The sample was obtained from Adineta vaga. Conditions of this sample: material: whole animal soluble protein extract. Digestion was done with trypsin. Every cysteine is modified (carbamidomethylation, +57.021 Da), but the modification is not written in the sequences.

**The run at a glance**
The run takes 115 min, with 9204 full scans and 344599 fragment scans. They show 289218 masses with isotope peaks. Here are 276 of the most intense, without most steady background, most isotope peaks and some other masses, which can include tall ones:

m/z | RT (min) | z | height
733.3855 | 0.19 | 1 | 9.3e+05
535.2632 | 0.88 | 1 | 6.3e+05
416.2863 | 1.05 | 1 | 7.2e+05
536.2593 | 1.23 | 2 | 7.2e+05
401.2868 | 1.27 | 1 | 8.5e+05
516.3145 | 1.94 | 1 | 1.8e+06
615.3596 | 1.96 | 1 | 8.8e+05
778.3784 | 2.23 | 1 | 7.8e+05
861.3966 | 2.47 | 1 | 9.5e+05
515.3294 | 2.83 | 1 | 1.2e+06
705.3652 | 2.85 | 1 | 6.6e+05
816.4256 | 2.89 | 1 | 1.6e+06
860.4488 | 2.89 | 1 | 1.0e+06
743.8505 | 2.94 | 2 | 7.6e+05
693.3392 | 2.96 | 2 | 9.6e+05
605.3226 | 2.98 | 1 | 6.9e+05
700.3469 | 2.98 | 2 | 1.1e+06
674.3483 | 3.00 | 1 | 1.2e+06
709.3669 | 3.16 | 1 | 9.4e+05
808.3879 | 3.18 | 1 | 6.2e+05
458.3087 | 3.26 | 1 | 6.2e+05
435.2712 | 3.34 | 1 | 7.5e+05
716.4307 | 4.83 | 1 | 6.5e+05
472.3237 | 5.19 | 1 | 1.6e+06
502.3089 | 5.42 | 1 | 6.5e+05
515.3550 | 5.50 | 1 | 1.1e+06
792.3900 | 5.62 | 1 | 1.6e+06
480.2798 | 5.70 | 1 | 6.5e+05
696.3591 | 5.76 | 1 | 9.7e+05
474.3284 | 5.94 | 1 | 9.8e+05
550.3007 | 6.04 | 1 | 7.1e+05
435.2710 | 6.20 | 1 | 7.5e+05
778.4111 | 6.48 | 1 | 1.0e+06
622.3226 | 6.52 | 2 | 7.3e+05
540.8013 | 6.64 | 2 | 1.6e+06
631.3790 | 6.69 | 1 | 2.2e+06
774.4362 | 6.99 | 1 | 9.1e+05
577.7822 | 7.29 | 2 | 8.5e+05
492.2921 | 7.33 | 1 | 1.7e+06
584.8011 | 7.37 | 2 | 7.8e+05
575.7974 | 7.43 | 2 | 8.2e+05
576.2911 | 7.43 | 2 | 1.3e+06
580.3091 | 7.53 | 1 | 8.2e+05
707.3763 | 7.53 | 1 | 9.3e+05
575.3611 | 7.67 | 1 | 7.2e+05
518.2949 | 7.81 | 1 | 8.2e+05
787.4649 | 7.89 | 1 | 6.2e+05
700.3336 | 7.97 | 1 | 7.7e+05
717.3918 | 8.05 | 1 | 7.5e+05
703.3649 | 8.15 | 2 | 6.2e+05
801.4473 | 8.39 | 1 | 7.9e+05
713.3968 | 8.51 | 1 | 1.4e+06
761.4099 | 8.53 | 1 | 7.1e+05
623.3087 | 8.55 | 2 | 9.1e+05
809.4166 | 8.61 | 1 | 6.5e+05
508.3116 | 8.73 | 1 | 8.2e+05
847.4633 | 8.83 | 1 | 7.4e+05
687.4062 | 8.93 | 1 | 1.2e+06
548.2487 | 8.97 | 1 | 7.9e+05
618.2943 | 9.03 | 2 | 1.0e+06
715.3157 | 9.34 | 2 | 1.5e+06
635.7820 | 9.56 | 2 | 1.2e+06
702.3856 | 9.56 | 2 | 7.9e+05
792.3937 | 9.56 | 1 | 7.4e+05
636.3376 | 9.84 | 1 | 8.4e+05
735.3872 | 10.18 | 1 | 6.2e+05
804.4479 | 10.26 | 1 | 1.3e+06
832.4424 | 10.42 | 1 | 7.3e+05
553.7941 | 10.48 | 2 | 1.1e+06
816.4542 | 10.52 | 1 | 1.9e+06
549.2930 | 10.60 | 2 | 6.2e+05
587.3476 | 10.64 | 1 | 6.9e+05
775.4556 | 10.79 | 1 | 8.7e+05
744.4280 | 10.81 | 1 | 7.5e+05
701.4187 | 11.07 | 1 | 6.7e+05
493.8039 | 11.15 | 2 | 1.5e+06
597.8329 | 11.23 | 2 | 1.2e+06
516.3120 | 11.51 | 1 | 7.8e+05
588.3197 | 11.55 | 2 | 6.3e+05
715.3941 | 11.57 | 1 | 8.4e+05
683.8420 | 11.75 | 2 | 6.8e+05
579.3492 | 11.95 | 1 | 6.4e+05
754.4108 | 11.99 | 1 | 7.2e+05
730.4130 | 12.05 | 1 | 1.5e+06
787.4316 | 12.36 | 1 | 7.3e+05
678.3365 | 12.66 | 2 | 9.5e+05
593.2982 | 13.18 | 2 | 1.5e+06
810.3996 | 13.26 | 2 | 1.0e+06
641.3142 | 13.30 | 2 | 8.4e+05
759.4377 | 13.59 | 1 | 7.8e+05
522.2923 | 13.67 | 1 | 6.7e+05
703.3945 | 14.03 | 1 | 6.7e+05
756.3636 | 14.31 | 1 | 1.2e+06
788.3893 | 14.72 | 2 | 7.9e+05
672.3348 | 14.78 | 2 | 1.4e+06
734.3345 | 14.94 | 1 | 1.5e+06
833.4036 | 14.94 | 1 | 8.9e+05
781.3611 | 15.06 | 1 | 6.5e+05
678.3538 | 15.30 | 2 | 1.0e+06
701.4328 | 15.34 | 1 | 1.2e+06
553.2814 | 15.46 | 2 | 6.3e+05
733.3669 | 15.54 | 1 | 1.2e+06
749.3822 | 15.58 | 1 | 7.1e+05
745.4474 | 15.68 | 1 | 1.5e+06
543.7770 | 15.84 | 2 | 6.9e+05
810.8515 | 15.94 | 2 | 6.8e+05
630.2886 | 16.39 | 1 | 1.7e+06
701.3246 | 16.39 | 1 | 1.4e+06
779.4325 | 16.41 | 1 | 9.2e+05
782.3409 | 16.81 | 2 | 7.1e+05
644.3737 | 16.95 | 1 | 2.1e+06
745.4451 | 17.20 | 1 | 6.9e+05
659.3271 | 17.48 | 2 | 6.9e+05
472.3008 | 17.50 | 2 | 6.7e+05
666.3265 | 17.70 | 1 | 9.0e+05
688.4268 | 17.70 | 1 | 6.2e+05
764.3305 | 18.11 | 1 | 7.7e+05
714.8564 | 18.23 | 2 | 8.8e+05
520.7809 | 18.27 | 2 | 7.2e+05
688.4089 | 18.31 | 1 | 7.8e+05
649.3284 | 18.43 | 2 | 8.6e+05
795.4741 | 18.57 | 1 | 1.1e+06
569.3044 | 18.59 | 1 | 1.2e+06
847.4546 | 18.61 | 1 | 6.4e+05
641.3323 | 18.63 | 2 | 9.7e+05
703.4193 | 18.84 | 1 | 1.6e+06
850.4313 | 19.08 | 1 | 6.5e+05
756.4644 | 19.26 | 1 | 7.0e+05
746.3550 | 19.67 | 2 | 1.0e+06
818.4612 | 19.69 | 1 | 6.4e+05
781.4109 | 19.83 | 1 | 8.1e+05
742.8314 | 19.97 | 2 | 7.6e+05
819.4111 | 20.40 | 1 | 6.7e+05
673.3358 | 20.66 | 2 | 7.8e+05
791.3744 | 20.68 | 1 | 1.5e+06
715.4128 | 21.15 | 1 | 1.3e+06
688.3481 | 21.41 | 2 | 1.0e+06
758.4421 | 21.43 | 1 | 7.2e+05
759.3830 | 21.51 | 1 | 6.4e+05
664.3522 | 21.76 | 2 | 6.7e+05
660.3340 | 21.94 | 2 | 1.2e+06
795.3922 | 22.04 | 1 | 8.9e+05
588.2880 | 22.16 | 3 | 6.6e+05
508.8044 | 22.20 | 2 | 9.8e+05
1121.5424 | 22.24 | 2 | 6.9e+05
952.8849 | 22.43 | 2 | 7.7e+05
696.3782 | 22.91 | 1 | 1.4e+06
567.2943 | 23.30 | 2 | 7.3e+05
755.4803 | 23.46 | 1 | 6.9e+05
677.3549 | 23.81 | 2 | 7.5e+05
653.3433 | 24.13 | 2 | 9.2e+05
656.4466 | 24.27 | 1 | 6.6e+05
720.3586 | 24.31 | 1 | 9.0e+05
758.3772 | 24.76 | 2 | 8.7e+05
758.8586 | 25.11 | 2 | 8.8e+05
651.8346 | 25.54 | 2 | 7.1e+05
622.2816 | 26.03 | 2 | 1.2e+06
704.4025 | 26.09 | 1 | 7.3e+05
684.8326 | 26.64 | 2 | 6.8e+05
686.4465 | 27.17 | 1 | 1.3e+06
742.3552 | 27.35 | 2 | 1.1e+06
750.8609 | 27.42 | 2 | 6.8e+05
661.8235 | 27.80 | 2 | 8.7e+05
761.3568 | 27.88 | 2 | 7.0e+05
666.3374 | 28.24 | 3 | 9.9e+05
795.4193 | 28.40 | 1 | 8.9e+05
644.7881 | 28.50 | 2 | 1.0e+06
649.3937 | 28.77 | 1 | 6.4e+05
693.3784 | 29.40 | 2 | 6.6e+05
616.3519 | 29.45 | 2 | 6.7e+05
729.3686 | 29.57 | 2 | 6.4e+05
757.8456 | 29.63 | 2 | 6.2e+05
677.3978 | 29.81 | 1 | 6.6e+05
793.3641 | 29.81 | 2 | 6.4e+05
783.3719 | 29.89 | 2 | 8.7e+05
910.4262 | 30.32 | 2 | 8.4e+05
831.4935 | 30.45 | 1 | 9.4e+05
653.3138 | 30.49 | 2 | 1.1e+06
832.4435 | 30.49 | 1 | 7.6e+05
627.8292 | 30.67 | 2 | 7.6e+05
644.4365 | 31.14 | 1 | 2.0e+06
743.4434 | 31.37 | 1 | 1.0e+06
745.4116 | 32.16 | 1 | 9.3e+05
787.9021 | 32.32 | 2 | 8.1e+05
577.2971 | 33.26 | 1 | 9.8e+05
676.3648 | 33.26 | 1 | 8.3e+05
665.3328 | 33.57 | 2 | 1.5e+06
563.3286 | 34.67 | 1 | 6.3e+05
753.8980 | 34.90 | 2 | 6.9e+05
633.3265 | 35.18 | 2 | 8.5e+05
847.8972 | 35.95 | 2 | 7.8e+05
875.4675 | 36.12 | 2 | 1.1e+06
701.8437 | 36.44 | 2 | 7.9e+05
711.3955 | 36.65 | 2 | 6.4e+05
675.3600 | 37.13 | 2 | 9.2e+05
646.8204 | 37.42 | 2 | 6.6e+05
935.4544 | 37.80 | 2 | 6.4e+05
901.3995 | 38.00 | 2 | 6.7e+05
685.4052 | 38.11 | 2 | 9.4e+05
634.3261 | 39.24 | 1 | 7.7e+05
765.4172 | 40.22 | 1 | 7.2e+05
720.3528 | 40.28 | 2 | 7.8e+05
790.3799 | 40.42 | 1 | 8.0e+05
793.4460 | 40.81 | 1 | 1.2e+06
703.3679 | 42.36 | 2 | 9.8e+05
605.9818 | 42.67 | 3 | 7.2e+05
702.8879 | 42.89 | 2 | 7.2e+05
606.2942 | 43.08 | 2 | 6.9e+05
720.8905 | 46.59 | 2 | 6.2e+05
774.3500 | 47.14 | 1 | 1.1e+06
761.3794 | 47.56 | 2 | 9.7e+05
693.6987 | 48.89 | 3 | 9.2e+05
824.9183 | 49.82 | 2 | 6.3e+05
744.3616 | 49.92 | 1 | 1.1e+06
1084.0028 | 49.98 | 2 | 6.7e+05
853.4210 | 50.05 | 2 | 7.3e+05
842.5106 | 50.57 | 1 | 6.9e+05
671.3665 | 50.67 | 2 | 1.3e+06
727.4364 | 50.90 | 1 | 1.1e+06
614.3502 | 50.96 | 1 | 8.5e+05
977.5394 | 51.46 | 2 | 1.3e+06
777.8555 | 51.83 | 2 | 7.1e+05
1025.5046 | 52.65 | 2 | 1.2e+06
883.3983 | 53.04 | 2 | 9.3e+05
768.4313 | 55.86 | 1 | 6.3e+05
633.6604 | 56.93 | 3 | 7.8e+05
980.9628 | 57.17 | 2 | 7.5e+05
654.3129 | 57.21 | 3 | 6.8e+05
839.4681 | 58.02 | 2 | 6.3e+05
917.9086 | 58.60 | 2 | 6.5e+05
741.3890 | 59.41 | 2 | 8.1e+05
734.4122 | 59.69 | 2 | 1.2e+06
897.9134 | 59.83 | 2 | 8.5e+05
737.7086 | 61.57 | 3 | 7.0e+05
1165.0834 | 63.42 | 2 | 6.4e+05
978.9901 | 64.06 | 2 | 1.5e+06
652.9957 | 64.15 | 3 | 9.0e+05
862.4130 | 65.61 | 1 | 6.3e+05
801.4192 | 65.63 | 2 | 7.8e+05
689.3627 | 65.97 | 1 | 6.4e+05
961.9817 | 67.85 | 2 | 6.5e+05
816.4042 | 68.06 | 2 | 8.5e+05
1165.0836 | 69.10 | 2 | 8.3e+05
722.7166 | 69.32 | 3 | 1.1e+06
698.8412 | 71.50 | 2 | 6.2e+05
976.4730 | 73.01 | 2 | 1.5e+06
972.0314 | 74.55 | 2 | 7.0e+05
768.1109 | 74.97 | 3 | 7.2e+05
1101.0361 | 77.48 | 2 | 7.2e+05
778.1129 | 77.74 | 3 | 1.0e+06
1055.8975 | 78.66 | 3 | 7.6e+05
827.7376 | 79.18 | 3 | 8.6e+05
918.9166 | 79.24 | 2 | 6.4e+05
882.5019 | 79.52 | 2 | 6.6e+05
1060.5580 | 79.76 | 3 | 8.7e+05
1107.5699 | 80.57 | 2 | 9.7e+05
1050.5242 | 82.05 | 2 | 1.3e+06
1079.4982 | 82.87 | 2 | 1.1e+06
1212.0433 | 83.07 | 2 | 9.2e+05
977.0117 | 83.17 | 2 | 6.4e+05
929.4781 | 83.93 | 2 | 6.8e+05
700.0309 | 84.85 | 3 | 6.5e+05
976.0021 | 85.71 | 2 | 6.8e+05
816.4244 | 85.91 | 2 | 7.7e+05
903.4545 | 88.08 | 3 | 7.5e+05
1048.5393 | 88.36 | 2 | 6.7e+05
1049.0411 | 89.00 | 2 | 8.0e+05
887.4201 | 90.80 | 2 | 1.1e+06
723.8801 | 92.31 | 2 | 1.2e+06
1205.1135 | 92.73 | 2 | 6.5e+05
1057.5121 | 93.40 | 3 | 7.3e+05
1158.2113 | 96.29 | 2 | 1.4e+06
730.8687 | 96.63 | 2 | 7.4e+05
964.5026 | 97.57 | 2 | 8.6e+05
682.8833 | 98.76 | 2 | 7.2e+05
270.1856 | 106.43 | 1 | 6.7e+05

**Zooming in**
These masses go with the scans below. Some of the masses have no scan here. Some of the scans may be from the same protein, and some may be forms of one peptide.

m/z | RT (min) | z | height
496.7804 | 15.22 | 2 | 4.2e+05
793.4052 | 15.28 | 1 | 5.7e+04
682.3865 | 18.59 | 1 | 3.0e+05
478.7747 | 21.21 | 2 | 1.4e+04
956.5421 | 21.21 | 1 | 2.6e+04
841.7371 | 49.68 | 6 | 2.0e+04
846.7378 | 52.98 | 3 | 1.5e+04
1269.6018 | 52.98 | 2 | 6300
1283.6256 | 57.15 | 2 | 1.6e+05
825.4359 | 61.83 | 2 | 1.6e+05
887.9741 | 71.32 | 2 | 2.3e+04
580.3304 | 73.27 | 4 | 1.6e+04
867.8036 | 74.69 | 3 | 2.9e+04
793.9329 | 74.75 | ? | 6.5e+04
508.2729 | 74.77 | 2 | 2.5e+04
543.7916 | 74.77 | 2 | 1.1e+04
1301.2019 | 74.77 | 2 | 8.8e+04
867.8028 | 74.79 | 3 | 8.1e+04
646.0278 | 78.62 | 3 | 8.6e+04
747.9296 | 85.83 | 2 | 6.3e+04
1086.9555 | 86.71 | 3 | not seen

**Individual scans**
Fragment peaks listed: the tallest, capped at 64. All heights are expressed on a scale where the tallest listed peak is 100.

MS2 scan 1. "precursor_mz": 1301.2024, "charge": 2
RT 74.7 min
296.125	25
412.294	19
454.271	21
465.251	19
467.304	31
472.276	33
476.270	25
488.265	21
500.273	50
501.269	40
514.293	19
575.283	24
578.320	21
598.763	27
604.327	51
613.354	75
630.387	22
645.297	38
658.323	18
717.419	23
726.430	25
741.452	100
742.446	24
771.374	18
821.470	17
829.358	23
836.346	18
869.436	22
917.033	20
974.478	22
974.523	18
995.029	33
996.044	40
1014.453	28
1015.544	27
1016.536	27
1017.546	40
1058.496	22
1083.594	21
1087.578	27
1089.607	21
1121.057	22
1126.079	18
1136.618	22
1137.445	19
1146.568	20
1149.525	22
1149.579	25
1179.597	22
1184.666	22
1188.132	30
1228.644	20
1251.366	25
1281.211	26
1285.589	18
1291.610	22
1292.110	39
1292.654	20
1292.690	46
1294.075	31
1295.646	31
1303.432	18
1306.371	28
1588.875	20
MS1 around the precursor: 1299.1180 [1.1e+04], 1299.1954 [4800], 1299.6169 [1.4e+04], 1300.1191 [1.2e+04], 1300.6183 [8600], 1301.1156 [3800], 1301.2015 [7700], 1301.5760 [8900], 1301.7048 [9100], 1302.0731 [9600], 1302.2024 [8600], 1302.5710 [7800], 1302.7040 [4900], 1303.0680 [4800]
Best hit: VE[+14.0157]TGVLKPNMVVSFAPSNLQTEVK
Conf.: outside chance
From: Elongation factor 1-alpha (EDS130_LOCUS36439, A0A815LK59, Adineta ricciae), if the peptide is right
Peak identities:
a5 472.28
y4 476.27
b5 500.27
y5 604.33
b6 613.35
y6 717.42
b7 741.45
b8-NH3 821.47
y18++ 995.03
y9 1015.54
b10 1083.59
prec-NH3++ 1292.69

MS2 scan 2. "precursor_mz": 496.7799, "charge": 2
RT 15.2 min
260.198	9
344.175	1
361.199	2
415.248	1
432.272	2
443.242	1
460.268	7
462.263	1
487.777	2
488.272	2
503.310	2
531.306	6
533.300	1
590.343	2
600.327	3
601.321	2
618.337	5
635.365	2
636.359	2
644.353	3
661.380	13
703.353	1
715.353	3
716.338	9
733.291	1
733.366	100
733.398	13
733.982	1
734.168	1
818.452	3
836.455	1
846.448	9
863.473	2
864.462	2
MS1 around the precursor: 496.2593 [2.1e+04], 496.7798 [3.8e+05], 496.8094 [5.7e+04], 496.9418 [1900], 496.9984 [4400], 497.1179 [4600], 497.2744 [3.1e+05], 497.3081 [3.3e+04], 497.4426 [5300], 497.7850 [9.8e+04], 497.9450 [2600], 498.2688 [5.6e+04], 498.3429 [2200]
Best hit: RGFVASDIK
Conf.: secure
From: Elongation factor 1-alpha (EDS130_LOCUS36439, A0A815LK59, Adineta ricciae)
Peak identities:
y2 260.20
b3-NH3 344.18
b3 361.20
a4 432.27
b4-NH3 443.24
b4 460.27
prec-H2O++ 487.78
prec-NH3++ 488.27
a5 503.31
b5 531.31
y5 533.30
a6 590.34
b6-H2O 600.33
b6 618.34
b7-H2O 715.35
b7-NH3 716.34
b7 733.37
a8 818.45
y8 836.46
b8 846.45

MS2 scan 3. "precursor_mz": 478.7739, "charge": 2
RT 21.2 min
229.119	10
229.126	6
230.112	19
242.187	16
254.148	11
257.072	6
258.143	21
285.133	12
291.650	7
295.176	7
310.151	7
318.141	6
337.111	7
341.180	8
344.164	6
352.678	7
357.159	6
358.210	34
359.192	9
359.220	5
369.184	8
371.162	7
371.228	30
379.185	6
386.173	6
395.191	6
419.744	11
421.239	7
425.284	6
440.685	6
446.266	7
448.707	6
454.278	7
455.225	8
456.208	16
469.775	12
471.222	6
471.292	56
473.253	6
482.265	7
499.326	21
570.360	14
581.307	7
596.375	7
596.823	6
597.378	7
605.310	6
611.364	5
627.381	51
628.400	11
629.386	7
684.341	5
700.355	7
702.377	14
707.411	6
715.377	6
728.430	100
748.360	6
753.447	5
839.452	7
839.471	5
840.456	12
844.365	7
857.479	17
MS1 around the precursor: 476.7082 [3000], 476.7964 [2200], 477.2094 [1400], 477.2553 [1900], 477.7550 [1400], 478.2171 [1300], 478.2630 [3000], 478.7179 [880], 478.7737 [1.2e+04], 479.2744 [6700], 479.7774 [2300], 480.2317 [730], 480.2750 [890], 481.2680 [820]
Best hit: VETGVLKPN
Conf.: secure
From: Elongation factor 1-alpha (EDS130_LOCUS36439, A0A815LK59, Adineta ricciae)
Peak identities:
b2 229.12
y2 230.11
internal-LK 242.19
internal-TGV 258.14
y3-NH3 341.18
y3 358.21
internal-TGVL 371.23
prec-H2O++ 469.78
y4 471.29
y5 570.36
y6 627.38
y7 728.43
y8-H2O 839.47
y8-NH3 840.46
y8 857.48

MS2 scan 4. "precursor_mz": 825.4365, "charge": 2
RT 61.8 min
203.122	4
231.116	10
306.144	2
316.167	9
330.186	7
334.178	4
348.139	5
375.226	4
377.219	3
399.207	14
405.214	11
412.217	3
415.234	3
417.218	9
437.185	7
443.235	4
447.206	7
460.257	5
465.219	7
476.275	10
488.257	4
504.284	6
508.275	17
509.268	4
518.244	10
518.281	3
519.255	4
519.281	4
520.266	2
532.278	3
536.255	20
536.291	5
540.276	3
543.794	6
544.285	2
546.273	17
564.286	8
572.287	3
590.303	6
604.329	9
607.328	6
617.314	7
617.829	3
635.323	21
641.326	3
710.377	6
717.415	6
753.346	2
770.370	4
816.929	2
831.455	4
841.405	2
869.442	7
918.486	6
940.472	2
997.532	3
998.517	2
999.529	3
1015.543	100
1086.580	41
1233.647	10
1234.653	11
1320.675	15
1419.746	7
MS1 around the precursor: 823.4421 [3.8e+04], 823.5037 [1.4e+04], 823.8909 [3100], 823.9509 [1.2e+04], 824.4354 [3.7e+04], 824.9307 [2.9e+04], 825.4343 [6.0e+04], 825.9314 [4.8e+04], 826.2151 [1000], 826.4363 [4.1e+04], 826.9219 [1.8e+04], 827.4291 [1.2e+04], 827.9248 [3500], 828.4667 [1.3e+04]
Best hit: MVVSFAPSNLQTEVK
Conf.: secure
From: Elongation factor 1-alpha (EDS130_LOCUS36439, A0A815LK59, Adineta ricciae)
Peak identities:
a2 203.12
b2 231.12
internal-SFA 306.14
internal-FAP 316.17
b3 330.19
internal-VSF 334.18
y3 375.23
b4-H2O 399.21
internal-VSFA 405.21
internal-PSNL 412.22
b4 417.22
y4 476.28
y9++ 508.28
a5 536.29
internal-PSNLQ 540.28
y10++ 543.79
b5-H2O 546.27
b5 564.29
y5 604.33
a6 607.33
b6-H2O 617.31
b6 635.32
internal-PSNLQT 641.33
y13++ 710.38
y6 717.42
y7 831.46
y8 918.49
y9-H2O 997.53
y9-NH3 998.52
y9 1015.54
y10 1086.58
y11 1233.65
y11 M+1 1234.65
y12 1320.68
y13 1419.75

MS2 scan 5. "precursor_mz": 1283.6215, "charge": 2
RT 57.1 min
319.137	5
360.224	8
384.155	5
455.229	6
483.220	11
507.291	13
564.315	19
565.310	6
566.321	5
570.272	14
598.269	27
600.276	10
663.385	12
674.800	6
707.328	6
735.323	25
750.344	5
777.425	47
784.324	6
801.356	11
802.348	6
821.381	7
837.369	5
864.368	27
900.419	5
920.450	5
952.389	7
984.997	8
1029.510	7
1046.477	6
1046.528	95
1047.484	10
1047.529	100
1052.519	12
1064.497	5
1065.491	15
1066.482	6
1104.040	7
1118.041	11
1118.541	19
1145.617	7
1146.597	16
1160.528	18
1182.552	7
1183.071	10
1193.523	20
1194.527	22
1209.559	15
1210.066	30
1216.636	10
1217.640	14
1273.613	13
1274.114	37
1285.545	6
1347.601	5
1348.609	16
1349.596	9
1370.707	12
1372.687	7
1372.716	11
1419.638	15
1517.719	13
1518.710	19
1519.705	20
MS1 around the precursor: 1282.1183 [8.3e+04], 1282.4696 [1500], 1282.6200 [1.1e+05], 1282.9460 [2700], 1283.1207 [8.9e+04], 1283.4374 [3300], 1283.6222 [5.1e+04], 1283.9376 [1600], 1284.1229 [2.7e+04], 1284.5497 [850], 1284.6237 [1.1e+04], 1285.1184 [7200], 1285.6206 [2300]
Best hit: SIEMHH[+15.9949]EALE[+14.0157]E[+14.0157]AVPGDNVGFNVK
Conf.: outside chance
From: Elongation factor 1-alpha (EDS130_LOCUS36439, A0A815LK59, Adineta ricciae), if the peptide is right
Peak identities:
y3 360.22
internal-PGDN 384.16
internal-PGDNV 483.22
y4 507.29
y5 564.32
a5 570.27
b5 598.27
y6 663.39
y7 777.43
y18++ 985.00
y10-NH3 1029.51
b9-H2O 1046.48
y10 1046.53
y10 M+1 1047.53
b9 1064.50
y11 1145.62
y12 1216.64
y12 M+1 1217.64

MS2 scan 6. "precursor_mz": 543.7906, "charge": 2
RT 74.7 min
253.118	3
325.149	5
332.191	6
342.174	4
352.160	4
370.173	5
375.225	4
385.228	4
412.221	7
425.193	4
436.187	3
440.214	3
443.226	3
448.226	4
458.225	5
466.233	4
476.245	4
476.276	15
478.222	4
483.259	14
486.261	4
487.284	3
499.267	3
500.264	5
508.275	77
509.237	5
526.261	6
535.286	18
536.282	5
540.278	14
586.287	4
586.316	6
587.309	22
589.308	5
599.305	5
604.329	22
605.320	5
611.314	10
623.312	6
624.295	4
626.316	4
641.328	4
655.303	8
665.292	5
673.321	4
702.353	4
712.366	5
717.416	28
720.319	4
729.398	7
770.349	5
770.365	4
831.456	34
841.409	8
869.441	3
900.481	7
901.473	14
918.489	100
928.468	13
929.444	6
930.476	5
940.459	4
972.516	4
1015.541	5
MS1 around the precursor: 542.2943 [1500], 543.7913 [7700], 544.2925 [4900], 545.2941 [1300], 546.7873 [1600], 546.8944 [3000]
Against scan 4, this peptide measures about 563.29 Da lighter. The peaks in common include that scan's y3, y4, y5, y6, y7, y8, y9 and y9++.
Best hit: APSNLQTEVK
Conf.: secure
From: Elongation factor 1-alpha (EDS130_LOCUS36439, A0A815LK59, Adineta ricciae)
Peak identities:
b4-H2O 352.16
b4 370.17
y3 375.23
internal-PSNL 412.22
internal-SNLQ 443.23
internal-QTEV 458.23
b5-NH3 466.23
y4 476.28
b5 483.26
y9-H2O++ 499.27
y9++ 508.28
prec-NH3++ 535.29
internal-PSNLQ 540.28
y5-H2O 586.32
y5-NH3 587.31
y5 604.33
b6 611.31
internal-PSNLQT 641.33
b7 712.37
y6 717.42
y7 831.46
b8 841.41
y8-H2O 900.48
y8-NH3 901.47
y8 918.49
b9 940.46
y9 1015.54

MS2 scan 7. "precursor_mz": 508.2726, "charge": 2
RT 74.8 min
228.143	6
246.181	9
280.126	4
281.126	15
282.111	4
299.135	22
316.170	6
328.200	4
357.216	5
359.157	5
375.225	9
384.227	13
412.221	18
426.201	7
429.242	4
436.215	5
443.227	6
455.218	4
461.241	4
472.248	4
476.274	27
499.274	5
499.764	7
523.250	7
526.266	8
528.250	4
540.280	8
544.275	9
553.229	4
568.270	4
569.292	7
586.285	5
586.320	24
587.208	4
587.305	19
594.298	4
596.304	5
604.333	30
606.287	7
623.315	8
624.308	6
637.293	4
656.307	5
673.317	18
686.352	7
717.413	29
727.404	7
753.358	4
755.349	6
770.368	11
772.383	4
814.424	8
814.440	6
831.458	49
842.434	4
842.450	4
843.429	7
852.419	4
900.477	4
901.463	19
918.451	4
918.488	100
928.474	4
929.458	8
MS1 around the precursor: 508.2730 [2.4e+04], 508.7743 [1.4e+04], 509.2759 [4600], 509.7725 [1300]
Compared with scan 6, this peptide measures about 71.04 Da lighter. The two peak together, so the shorter may have broken off the longer in the ion source. Recurring here: scan 6's y3, y4, y5, y6, y7 and y8. Moved by the same mass: that scan's b4 to 299.14 (b3 here), b5 to 412.22 (b4 here), b6 to 540.28 (b5 here), b8 to 770.37 (b7 here).
Best hit: PSNLQTEVK
Conf.: secure
From: Elongation factor 1-alpha (EDS130_LOCUS36439, A0A815LK59, Adineta ricciae)
Peak identities:
y2 246.18
b3-H2O 281.13
b3-NH3 282.11
b3 299.14
y3-H2O 357.22
internal-QTE 359.16
y3 375.23
a4 384.23
b4 412.22
internal-SNLQ 443.23
y4 476.27
prec-H2O++ 499.27
prec-NH3++ 499.76
b5-NH3 523.25
b5 540.28
y5-H2O 586.32
y5-NH3 587.31
y5 604.33
b6-H2O 623.32
y6 717.41
b7 770.37
y7-NH3 814.42
y7 831.46
b8-NH3 852.42
y8-H2O 900.48
y8-NH3 901.46
y8 918.49

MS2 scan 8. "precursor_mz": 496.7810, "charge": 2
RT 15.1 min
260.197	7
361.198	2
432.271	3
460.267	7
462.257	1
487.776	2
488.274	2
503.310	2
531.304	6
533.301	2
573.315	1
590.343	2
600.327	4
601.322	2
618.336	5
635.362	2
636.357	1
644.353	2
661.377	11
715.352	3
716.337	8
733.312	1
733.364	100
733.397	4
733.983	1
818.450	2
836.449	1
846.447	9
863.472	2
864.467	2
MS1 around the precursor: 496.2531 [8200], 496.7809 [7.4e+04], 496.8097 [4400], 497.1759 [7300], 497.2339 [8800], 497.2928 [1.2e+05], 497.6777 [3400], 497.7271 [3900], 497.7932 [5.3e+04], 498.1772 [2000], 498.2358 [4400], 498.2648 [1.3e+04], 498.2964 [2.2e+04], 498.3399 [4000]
The same precursor as scan 2 and at about the same time. Recurring here: that scan's b3, b4, b5, b6, b7, b8, y2 and y8.
Best hit: RGFVASDIK
Conf.: secure
From: Elongation factor 1-alpha (EDS130_LOCUS36439, A0A815LK59, Adineta ricciae)
Peak identities:
y2 260.20
b3 361.20
a4 432.27
b4 460.27
y4 462.26
prec-H2O++ 487.78
a5 503.31
b5 531.30
a6 590.34
b6-H2O 600.33
b6 618.34
b7-H2O 715.35
b7-NH3 716.34
b7 733.36
a8 818.45
y8 836.45
b8 846.45

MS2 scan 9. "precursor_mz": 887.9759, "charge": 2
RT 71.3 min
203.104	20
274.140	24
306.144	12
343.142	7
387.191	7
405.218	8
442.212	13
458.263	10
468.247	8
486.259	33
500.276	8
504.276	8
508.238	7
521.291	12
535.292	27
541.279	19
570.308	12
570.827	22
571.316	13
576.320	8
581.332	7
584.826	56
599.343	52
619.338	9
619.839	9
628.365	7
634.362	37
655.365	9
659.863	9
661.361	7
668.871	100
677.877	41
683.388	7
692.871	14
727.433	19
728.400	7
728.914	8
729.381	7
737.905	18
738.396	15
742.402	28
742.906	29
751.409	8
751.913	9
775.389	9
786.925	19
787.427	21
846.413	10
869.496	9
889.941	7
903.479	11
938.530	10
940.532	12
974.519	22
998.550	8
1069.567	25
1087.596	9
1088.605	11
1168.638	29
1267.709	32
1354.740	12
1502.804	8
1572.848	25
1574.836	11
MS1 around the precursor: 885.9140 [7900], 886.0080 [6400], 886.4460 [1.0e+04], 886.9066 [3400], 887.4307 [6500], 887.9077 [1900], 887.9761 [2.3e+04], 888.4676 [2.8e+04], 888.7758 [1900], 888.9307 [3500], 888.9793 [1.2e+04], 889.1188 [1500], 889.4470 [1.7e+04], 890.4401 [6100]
Best hit: VETGVLKPNMVVSFAPS
Conf.: secure
From: Elongation factor 1-alpha (EDS130_LOCUS36439, A0A815LK59, Adineta ricciae)
Peak identities:
y2 203.10
y3 274.14
internal-SFA 306.14
internal-PNM 343.14
b4 387.19
internal-PNMV 442.21
a5 458.26
b5-H2O 468.25
b5 486.26
y5 508.24
b10++ 535.29
internal-PNMVV 541.28
b11-NH3++ 576.32
b6-H2O 581.33
b11++ 584.83
b6 599.34
b12++ 634.36
b13-H2O++ 668.87
b13++ 677.88
b7 727.43
b14-H2O++ 742.40
b14-NH3++ 742.91
b14++ 751.41
b14++ M+1 751.91
b15++ 786.93
b15++ M+1 787.43
b9 938.53
b10 1069.57
b11 1168.64
b12 1267.71
b13 1354.74
b15 1572.85

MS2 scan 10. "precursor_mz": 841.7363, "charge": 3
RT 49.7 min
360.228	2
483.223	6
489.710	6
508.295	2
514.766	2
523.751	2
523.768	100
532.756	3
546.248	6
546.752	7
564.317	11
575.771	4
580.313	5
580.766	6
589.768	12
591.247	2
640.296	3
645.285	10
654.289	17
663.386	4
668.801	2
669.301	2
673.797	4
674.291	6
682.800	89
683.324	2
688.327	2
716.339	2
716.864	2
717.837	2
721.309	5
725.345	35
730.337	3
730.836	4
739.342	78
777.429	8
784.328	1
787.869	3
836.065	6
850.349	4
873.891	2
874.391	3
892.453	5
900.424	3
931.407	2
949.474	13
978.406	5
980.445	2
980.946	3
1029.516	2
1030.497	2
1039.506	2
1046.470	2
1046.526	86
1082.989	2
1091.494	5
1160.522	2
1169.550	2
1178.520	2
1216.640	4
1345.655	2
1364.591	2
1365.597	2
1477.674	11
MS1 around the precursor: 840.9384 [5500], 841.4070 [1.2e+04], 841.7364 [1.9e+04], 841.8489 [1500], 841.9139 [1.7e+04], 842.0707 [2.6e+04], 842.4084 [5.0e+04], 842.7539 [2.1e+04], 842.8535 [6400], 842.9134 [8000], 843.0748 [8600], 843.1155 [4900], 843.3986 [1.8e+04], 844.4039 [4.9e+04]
Best hit: SIEMHHEALEEAVPGDNVGFNVK via the M+1 peak
Conf.: probable
From: Elongation factor 1-alpha (EDS130_LOCUS36439, A0A815LK59, Adineta ricciae)
Peak identities:
y3 360.23
internal-PGDNV 483.22
y10-H2O++ 514.77
y10++ 523.77
y5 564.32
y6 663.39
y7 777.43
y8 892.45
y9 949.47
y10-NH3 1029.52
b9-H2O 1030.50
y10 1046.53
y12 1216.64
y13 1345.66

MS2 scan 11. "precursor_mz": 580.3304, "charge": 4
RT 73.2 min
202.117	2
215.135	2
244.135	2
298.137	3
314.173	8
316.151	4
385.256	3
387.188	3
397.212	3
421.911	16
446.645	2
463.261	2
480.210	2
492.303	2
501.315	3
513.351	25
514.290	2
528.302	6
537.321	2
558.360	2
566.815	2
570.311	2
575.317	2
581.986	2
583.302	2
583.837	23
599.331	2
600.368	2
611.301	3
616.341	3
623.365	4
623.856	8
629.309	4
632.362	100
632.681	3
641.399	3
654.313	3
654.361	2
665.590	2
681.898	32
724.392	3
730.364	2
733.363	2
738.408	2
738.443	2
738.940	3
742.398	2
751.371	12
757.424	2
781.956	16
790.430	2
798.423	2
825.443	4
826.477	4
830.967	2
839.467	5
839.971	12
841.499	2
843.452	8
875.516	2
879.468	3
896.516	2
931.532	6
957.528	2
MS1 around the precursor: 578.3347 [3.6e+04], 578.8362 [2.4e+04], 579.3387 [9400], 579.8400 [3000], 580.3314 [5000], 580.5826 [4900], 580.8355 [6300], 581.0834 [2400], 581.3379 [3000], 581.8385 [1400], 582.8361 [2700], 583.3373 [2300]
Best hit: not identified

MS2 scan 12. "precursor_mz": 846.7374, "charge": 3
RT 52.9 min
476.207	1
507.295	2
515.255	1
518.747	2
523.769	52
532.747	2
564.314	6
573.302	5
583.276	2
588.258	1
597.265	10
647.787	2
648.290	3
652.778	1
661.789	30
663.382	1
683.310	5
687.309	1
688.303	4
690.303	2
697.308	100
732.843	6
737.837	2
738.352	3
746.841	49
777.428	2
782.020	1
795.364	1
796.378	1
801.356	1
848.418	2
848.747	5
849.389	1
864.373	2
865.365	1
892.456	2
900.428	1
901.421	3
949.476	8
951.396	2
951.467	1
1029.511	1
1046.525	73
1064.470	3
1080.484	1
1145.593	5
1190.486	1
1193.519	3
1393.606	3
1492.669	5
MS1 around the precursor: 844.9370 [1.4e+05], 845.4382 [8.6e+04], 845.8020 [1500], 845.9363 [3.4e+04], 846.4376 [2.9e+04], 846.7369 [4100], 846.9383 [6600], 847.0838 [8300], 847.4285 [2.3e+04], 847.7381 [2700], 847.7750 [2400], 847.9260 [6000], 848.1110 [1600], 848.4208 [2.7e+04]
Best hit: SIEM[+15.9949]HHEALEEAVPGDNVGFNVK
Conf.: secure
From: Elongation factor 1-alpha (EDS130_LOCUS36439, A0A815LK59, Adineta ricciae)
Peak identities:
b8++ 476.21
y4 507.30
y10-NH3++ 515.26
y10++ 523.77
b9++ 532.75
y5 564.31
y11++ 573.30
b10-H2O++ 588.26
b10++ 597.27
b11-H2O++ 652.78
b11++ 661.79
y6 663.38
b12-H2O++ 688.30
b12++ 697.31
b13-H2O++ 737.84
b13++ 746.84
y7 777.43
b14++ 795.36
y8 892.46
y9 949.48
b8 951.40
y10-NH3 1029.51
y10 1046.53
b9 1064.47
y11 1145.59
b10 1193.52
b12 1393.61
b13 1492.67

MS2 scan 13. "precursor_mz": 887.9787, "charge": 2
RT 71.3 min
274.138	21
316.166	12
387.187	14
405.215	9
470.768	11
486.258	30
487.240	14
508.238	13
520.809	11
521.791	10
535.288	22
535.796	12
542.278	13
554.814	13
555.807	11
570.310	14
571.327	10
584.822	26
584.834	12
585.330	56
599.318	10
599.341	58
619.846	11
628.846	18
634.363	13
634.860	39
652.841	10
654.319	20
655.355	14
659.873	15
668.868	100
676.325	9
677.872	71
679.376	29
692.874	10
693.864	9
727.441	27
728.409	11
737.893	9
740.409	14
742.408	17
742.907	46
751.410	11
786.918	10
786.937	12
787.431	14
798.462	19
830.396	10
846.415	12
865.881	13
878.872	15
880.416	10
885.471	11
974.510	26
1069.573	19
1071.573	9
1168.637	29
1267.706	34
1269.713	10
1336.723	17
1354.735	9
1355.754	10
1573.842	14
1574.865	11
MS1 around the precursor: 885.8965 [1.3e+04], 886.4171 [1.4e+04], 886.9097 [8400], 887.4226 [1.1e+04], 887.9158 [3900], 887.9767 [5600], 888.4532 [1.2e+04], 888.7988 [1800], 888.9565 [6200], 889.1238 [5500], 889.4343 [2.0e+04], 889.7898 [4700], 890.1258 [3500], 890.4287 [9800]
The same precursor as scan 9 and at about the same time. Shared peaks include scan 9's b12, b12++, b13, b13++, b14++, b15++, y3 and y5.
Best hit: VETGVLKPNMVVSFAPS
Conf.: secure
From: Elongation factor 1-alpha (EDS130_LOCUS36439, A0A815LK59, Adineta ricciae)
Peak identities:
y3 274.14
internal-FAP 316.17
b4 387.19
internal-VSFA 405.22
b5 486.26
y5 508.24
b10++ 535.29
b11++ 584.82
b6 599.34
b12++ 634.36
b13-H2O++ 668.87
b13++ 677.87
b7 727.44
b14-H2O++ 742.41
b14-NH3++ 742.91
b14++ 751.41
b15++ 786.92
b10 1069.57
b11 1168.64
b12 1267.71
b13-H2O 1336.72
b13 1354.74

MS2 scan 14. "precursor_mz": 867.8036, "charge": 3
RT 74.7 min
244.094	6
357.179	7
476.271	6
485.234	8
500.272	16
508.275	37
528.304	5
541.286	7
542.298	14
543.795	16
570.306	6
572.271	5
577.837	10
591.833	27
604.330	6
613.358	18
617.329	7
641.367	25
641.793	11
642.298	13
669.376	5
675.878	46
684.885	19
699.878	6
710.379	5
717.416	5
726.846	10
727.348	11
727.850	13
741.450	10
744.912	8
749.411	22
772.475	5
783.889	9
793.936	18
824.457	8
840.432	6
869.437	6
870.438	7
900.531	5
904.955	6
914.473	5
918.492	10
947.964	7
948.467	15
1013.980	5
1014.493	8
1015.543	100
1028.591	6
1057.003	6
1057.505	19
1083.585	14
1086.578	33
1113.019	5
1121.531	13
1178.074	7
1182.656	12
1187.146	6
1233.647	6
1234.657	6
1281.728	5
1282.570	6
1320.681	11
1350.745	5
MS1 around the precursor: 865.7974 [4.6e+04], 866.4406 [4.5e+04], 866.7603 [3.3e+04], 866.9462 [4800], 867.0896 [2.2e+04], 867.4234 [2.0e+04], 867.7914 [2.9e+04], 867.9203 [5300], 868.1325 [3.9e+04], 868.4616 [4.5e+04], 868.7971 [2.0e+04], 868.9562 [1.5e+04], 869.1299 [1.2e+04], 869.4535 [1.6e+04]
Compared with scan 4, the neutral mass is about 951.53 Da heavier. Recurring here: scan 4's y8, y9, y9++, y10, y10++, y11, y12 and y13++. Moved by the same mass: scan 4's b2 to 1182.66 (b11 here), b3 to 1281.73 (b12 here).
Best hit: VE[+14.0157]TGVLKPNMVVSFAPSNLQTEVK
Conf.: uncertain
From: Elongation factor 1-alpha (EDS130_LOCUS36439, A0A815LK59, Adineta ricciae), if the peptide is right
Peak identities:
y4 476.27
b5 500.27
y9++ 508.28
b10++ 542.30
y10++ 543.80
b11++ 591.83
y5 604.33
b6 613.36
y11++ 617.33
b12++ 641.37
b13-H2O++ 675.88
b13++ 684.89
y13++ 710.38
y6 717.42
b7 741.45
b14-H2O++ 749.41
b15++ 793.94
y8 918.49
y9 1015.54
b10 1083.59
y10 1086.58
b11 1182.66
y11 1233.65
y11 M+1 1234.66
b12 1281.73
y12 1320.68
b13-H2O 1350.75

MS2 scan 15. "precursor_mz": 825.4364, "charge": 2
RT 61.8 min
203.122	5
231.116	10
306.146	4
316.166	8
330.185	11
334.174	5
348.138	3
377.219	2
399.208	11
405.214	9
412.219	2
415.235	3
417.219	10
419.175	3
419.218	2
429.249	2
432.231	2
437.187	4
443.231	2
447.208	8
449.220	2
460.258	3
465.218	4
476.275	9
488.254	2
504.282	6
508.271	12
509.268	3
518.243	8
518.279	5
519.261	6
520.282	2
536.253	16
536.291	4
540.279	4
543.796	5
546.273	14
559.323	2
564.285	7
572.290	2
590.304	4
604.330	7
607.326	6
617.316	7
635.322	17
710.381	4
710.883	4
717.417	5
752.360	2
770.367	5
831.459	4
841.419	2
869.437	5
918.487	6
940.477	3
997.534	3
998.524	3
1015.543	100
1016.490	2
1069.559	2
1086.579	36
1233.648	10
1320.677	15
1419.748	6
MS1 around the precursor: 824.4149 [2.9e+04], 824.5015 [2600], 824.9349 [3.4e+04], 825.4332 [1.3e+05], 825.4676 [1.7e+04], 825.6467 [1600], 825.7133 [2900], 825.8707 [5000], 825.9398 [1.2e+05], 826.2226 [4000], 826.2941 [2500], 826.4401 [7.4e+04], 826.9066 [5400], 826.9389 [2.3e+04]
Same precursor as scan 4 and at about the same time. Shared peaks include scan 4's y9, y9++, y10, y10++, y11, y12, y13 and y13++.
Best hit: MVVSFAPSNLQTEVK
Conf.: secure
From: Elongation factor 1-alpha (EDS130_LOCUS36439, A0A815LK59, Adineta ricciae)
Peak identities:
a2 203.12
b2 231.12
internal-SFA 306.15
internal-FAP 316.17
b3 330.19
internal-VSF 334.17
b4-H2O 399.21
internal-VSFA 405.21
internal-PSNL 412.22
b4 417.22
y4 476.28
y9++ 508.27
a5 536.29
internal-PSNLQ 540.28
y10++ 543.80
b5-H2O 546.27
b5 564.29
y5 604.33
a6 607.33
b6 635.32
y13++ 710.38
y13++ M+1 710.88
y6 717.42
y7 831.46
y8 918.49
y9-H2O 997.53
y9-NH3 998.52
y9 1015.54
y10-NH3 1069.56
y10 1086.58
y11 1233.65
y12 1320.68
y13 1419.75

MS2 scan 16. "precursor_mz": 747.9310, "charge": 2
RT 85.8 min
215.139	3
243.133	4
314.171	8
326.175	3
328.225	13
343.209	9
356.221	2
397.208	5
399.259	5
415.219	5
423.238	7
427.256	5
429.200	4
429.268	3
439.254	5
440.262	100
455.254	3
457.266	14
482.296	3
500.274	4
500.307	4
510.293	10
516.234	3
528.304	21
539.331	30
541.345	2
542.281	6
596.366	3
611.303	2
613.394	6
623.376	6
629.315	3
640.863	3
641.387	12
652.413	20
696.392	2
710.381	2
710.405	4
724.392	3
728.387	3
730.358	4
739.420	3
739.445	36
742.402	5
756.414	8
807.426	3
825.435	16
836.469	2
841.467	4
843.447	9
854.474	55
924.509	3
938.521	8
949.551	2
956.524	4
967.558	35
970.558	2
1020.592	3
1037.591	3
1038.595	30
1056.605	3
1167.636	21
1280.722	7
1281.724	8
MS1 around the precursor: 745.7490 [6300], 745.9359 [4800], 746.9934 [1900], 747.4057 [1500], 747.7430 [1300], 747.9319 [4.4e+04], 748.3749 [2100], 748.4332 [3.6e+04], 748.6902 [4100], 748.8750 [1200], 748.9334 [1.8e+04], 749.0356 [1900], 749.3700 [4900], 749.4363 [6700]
Best hit: TLLEALDAIVPPSR
Conf.: probable
Peak identities:
b2 215.14
internal-LE 243.13
internal-LEA 314.17
b3 328.23
internal-LLE 356.22
internal-LLEA 427.26
internal-EALD 429.20
a4 429.27
b4-H2O 439.25
b4 457.27
a5 500.31
b5-H2O 510.29
b5 528.30
a6 613.39
b6-H2O 623.38
y12++ 640.86
b6 641.39
prec-NH3++ 739.42
y7 739.45
b7 756.41
y8-H2O 836.47
y8 854.47
y9-H2O 949.55
y9 967.56
y10-H2O 1020.59
y10 1038.60
y11 1167.64
y12 1280.72
y12 M+1 1281.72

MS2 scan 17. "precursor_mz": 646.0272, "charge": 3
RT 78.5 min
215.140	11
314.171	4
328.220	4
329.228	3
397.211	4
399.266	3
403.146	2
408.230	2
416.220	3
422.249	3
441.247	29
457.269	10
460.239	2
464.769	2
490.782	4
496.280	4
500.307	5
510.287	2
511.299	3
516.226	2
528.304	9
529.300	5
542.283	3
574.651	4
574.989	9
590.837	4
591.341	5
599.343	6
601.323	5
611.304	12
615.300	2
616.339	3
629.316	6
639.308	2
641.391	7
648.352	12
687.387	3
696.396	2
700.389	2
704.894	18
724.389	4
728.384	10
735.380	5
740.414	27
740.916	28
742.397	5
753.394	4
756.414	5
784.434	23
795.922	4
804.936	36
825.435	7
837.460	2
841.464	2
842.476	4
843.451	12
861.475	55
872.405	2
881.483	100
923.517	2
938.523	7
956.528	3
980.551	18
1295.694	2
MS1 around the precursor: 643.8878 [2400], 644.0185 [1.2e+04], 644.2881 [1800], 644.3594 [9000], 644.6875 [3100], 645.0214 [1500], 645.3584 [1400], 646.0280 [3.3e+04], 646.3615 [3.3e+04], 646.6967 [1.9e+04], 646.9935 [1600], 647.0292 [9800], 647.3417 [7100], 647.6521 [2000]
Best hit: TLLEALDAVIPPSRPTDK
Conf.: probable
From: Elongation factor 1-alpha (EDS130_LOCUS36439, A0A815LK59, Adineta ricciae)
Peak identities:
b2 215.14
internal-LEA 314.17
b3 328.22
b4 457.27
y4 460.24
a5 500.31
b5-H2O 510.29
b5 528.30
y16+++ 574.65
y11++ 590.84
y11++ M+1 591.34
y5 616.34
b6 641.39
y12++ 648.35
y13++ 704.89
y14++ 740.41
y14++ M+1 740.92
b7 756.41
y15-H2O++ 795.92
y15++ 804.94
y16++ 861.48
y12 1295.69

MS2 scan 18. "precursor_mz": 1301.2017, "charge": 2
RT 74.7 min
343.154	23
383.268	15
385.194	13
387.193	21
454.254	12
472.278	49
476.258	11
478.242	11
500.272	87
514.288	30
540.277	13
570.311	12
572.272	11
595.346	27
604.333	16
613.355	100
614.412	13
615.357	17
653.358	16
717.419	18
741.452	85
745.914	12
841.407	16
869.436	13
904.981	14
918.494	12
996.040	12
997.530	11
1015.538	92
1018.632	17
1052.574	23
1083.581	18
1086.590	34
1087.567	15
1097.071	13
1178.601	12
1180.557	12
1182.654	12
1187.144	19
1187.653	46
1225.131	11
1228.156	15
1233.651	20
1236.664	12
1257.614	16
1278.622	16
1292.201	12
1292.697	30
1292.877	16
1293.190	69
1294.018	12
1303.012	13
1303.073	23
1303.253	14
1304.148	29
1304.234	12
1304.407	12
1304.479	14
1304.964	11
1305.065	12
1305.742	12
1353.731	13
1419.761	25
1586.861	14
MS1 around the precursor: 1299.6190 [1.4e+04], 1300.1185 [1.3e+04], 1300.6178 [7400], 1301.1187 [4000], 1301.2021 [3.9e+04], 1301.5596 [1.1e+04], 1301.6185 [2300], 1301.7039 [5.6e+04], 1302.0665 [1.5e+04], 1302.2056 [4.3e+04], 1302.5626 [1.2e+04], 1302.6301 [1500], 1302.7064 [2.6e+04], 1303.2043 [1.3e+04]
Best hit: no confident match

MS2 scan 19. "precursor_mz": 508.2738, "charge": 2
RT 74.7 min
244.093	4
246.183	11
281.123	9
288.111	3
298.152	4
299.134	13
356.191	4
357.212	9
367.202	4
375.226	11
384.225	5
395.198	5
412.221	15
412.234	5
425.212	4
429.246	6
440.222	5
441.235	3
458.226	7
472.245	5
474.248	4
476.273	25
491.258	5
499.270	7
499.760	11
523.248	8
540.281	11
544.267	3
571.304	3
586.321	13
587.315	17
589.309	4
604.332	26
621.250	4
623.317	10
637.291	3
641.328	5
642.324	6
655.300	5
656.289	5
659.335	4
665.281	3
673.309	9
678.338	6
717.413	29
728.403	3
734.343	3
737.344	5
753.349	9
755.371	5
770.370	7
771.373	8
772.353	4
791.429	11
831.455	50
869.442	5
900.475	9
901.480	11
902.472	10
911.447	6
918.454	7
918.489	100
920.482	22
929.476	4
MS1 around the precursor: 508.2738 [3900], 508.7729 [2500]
Same precursor as scan 7 and at about the same time. Shared peaks include scan 7's b7, y2, y3, y4, y5, y6, y7 and y8.
Best hit: PSNLQTEVK
Conf.: secure
From: Elongation factor 1-alpha (EDS130_LOCUS36439, A0A815LK59, Adineta ricciae)
Peak identities:
y2 246.18
b3-H2O 281.12
b3 299.13
internal-NLQ 356.19
y3-H2O 357.21
y3 375.23
a4 384.23
b4-NH3 395.20
b4 412.22
internal-QTEV 458.23
internal-LQTE 472.25
y4 476.27
prec-H2O++ 499.27
prec-NH3++ 499.76
b5-NH3 523.25
b5 540.28
y5-H2O 586.32
y5 604.33
b6-H2O 623.32
b6 641.33
y6 717.41
b7-NH3 753.35
b7 770.37
y7 831.46
b8 869.44
y8-H2O 900.48
y8 918.49

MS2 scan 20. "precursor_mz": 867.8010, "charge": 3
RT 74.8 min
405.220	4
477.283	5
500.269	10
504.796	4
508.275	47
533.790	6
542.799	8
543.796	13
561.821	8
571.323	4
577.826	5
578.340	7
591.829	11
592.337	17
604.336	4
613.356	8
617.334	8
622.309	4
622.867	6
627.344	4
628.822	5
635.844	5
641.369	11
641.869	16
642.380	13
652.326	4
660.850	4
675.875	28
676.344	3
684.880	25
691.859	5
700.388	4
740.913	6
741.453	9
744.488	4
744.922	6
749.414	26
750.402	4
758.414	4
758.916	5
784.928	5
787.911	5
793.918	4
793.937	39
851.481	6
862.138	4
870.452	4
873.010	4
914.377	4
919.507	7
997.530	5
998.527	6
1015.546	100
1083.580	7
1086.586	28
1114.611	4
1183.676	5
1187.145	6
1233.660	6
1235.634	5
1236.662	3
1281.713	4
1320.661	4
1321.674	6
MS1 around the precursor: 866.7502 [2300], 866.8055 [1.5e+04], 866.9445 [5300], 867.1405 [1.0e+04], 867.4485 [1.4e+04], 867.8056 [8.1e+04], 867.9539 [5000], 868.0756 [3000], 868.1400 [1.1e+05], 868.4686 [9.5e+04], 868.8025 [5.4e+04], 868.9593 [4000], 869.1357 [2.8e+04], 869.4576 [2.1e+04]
Best hit: VE[+14.0157]TGVLKPNMVVSFAPSNLQTEVK
Conf.: outside chance
From: Elongation factor 1-alpha (EDS130_LOCUS36439, A0A815LK59, Adineta ricciae), if the peptide is right
Peak identities:
b5 500.27
y9++ 508.28
b10-NH3++ 533.79
y10++ 543.80
b11++ 591.83
y5 604.34
b6 613.36
y11++ 617.33
b12++ 641.37
b12++ M+1 641.87
y12-NH3++ 652.33
y12++ 660.85
b13-H2O++ 675.88
b13++ 684.88
y6-NH3 700.39
b7 741.45
b14-H2O++ 749.41
b14++ 758.41
b14++ M+1 758.92
b15-H2O++ 784.93
b15++ 793.94
prec-NH3+++ 862.14
y9-H2O 997.53
y9-NH3 998.53
y9 1015.55
b10 1083.58
y10 1086.59
y11 1233.66
b12 1281.71
y12 1320.66
y12 M+1 1321.67

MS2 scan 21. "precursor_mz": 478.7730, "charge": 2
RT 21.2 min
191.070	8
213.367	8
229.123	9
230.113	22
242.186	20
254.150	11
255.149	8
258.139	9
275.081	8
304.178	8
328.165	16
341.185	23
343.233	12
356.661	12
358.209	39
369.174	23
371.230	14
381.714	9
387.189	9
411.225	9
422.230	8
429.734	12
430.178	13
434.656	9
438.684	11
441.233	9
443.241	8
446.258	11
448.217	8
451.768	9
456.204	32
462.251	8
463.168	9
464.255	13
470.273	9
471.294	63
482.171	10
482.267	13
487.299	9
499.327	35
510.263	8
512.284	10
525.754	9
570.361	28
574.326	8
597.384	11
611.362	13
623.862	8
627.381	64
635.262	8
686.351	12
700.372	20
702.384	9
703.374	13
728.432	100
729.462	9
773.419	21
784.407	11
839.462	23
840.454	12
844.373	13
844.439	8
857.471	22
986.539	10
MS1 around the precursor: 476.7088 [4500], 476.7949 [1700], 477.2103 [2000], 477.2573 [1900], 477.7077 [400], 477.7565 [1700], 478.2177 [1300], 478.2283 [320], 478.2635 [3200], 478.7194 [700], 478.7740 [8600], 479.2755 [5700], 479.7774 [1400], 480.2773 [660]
The same precursor as scan 3 and at about the same time. Recurring here: that scan's y2, y3, y4, y5, y6, y7 and y8.
Best hit: VETGVLKPN
Conf.: secure
From: Elongation factor 1-alpha (EDS130_LOCUS36439, A0A815LK59, Adineta ricciae)
Peak identities:
y2 230.11
internal-LK 242.19
y3-NH3 341.19
y3 358.21
b4-H2O 369.17
internal-TGVL 371.23
b4 387.19
y4 471.29
y5 570.36
y6 627.38
y7 728.43
y8-H2O 839.46
y8-NH3 840.45
y8 857.47

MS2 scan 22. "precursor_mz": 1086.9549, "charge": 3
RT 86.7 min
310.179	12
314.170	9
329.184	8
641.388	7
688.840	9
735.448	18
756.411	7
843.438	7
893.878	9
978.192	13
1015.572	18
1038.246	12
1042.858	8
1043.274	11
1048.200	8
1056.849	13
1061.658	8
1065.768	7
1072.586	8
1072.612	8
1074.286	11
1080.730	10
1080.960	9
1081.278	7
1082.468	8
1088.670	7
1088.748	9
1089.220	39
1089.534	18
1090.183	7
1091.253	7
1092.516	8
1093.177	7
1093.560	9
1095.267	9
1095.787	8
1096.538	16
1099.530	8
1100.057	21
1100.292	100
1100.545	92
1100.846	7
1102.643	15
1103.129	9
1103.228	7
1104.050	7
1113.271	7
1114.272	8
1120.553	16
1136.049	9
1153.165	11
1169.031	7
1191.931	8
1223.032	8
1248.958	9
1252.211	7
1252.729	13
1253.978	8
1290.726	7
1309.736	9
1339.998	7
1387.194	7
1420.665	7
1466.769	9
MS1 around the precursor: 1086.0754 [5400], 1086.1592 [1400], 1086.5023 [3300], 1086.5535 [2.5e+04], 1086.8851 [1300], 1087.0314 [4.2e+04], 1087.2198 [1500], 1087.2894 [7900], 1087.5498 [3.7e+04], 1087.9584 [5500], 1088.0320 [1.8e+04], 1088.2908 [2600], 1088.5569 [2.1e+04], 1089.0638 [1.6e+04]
Against scan 17, this peptide measures about 1322.78 Da heavier. Recurring here: scan 17's b6 and b7. Moved by the same mass, divided by the ion's charge: that scan's y11++ to 1252.21 (y22++ here), y12++ to 1309.74 (y23++ here), y16+++ to 1015.57 (y27+++ here).
Best hit: TLLEALDAVIPPSRPTDKPLRLPLQDVYK
Conf.: uncertain
From: Elongation factor 1-alpha (EDS130_LOCUS36439, A0A815LK59, Adineta ricciae), if the peptide is right
Peak identities:
y2 310.18
b6 641.39
y12++ 735.45
b7 756.41
y27+++ 1015.57
prec-H2O+++ 1080.96
prec-NH3+++ 1081.28
y22++ 1252.21
y23++ 1309.74

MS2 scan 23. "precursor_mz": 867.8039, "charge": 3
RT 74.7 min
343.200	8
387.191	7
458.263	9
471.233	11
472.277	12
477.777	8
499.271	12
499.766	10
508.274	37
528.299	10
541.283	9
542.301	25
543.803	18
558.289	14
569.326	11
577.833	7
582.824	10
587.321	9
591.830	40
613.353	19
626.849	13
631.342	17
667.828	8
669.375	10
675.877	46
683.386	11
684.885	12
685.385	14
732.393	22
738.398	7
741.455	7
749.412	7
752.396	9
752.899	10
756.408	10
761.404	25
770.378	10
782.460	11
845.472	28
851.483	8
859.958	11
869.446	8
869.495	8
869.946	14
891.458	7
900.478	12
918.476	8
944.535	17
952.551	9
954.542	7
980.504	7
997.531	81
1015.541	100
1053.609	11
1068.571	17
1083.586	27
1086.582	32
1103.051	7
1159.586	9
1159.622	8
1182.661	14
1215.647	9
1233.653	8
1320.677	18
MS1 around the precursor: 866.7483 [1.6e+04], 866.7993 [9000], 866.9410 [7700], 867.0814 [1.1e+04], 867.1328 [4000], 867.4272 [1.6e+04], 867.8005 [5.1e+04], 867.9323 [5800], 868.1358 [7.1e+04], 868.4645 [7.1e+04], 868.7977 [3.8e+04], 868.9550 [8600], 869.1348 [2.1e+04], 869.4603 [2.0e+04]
Best hit: VE[+14.0157]TGVLKPNMVVSFAPSNLQTEVK
Conf.: outside chance
Could also be: VETGVLK[+14.0157]PNMVVSFAPSNLQTEVK, outside chance
From: Elongation factor 1-alpha (EDS130_LOCUS36439, A0A815LK59, Adineta ricciae), if the peptide is right
Peak identities for the first candidate:
internal-LQT 343.20
y4-H2O 458.26
y9-H2O++ 499.27
y9-NH3++ 499.77
y9++ 508.27
internal-PNMVV 541.28
b10++ 542.30
y10++ 543.80
b11-H2O++ 582.82
b11++ 591.83
b6 613.35
b13-H2O++ 675.88
b13++ 684.89
b13++ M+1 685.39
b7 741.46
b14-H2O++ 749.41
y8-H2O 900.48
y8 918.48
b9 952.55
y9-H2O 997.53
y9 1015.54
y10-H2O 1068.57
b10 1083.59
y10 1086.58
b11 1182.66
y11-H2O 1215.65
y11 1233.65
y12 1320.68

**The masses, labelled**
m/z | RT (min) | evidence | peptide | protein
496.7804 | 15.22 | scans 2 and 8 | RGFVASDIK | Elongation factor 1-alpha (A0A815LK59)
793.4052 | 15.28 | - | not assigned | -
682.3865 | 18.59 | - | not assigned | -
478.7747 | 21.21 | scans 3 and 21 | VETGVLKPN | Elongation factor 1-alpha (A0A815LK59)
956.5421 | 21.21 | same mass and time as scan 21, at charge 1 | VETGVLKPN | Elongation factor 1-alpha (A0A815LK59)
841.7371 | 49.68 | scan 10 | SIEMHHEALEEAVPGDNVGFNVK via the M+1 peak | Elongation factor 1-alpha (A0A815LK59)
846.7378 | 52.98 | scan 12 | SIEM[+15.9949]HHEALEEAVPGDNVGFNVK | Elongation factor 1-alpha (A0A815LK59)
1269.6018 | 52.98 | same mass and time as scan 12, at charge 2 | SIEM[+15.9949]HHEALEEAVPGDNVGFNVK | Elongation factor 1-alpha (A0A815LK59)
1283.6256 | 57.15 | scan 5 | SIEMHH[+15.9949]EALE[+14.0157]E[+14.0157]AVPGDNVGFNVK (only a guess) | Elongation factor 1-alpha (A0A815LK59), if the peptide is right
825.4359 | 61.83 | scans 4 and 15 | MVVSFAPSNLQTEVK | Elongation factor 1-alpha (A0A815LK59)
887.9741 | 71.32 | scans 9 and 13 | VETGVLKPNMVVSFAPS | Elongation factor 1-alpha (A0A815LK59)
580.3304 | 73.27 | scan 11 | not assigned | -
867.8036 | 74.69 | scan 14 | VE[+14.0157]TGVLKPNMVVSFAPSNLQTEVK (uncertain) | Elongation factor 1-alpha (A0A815LK59), if the peptide is right
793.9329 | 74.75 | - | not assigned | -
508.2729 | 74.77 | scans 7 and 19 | PSNLQTEVK | Elongation factor 1-alpha (A0A815LK59)
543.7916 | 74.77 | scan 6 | APSNLQTEVK | Elongation factor 1-alpha (A0A815LK59)
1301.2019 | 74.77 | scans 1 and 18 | VE[+14.0157]TGVLKPNMVVSFAPSNLQTEVK (only a guess) | Elongation factor 1-alpha (A0A815LK59), if the peptide is right
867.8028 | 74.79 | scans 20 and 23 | VE[+14.0157]TGVLKPNMVVSFAPSNLQTEVK (only a guess) | Elongation factor 1-alpha (A0A815LK59), if the peptide is right
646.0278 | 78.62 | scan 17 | TLLEALDAVIPPSRPTDK | Elongation factor 1-alpha (A0A815LK59)
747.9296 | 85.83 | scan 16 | TLLEALDAIVPPSR | -
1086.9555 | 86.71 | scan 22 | TLLEALDAVIPPSRPTDKPLRLPLQDVYK (uncertain) | Elongation factor 1-alpha (A0A815LK59), if the peptide is right

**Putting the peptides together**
- Scans 2, 3, 4, 6, 7, 8, 9, 10, 12, 13, 15, 17, 19 and 21: 8 peptides of Elongation factor 1-alpha (EDS130_LOCUS36439, A0A815LK59, Adineta ricciae). These scans cover residues 227-244, 267-313 and 322-330 of its 464 residues. Scans 1, 5, 14, 20, 22 and 23 may belong here too.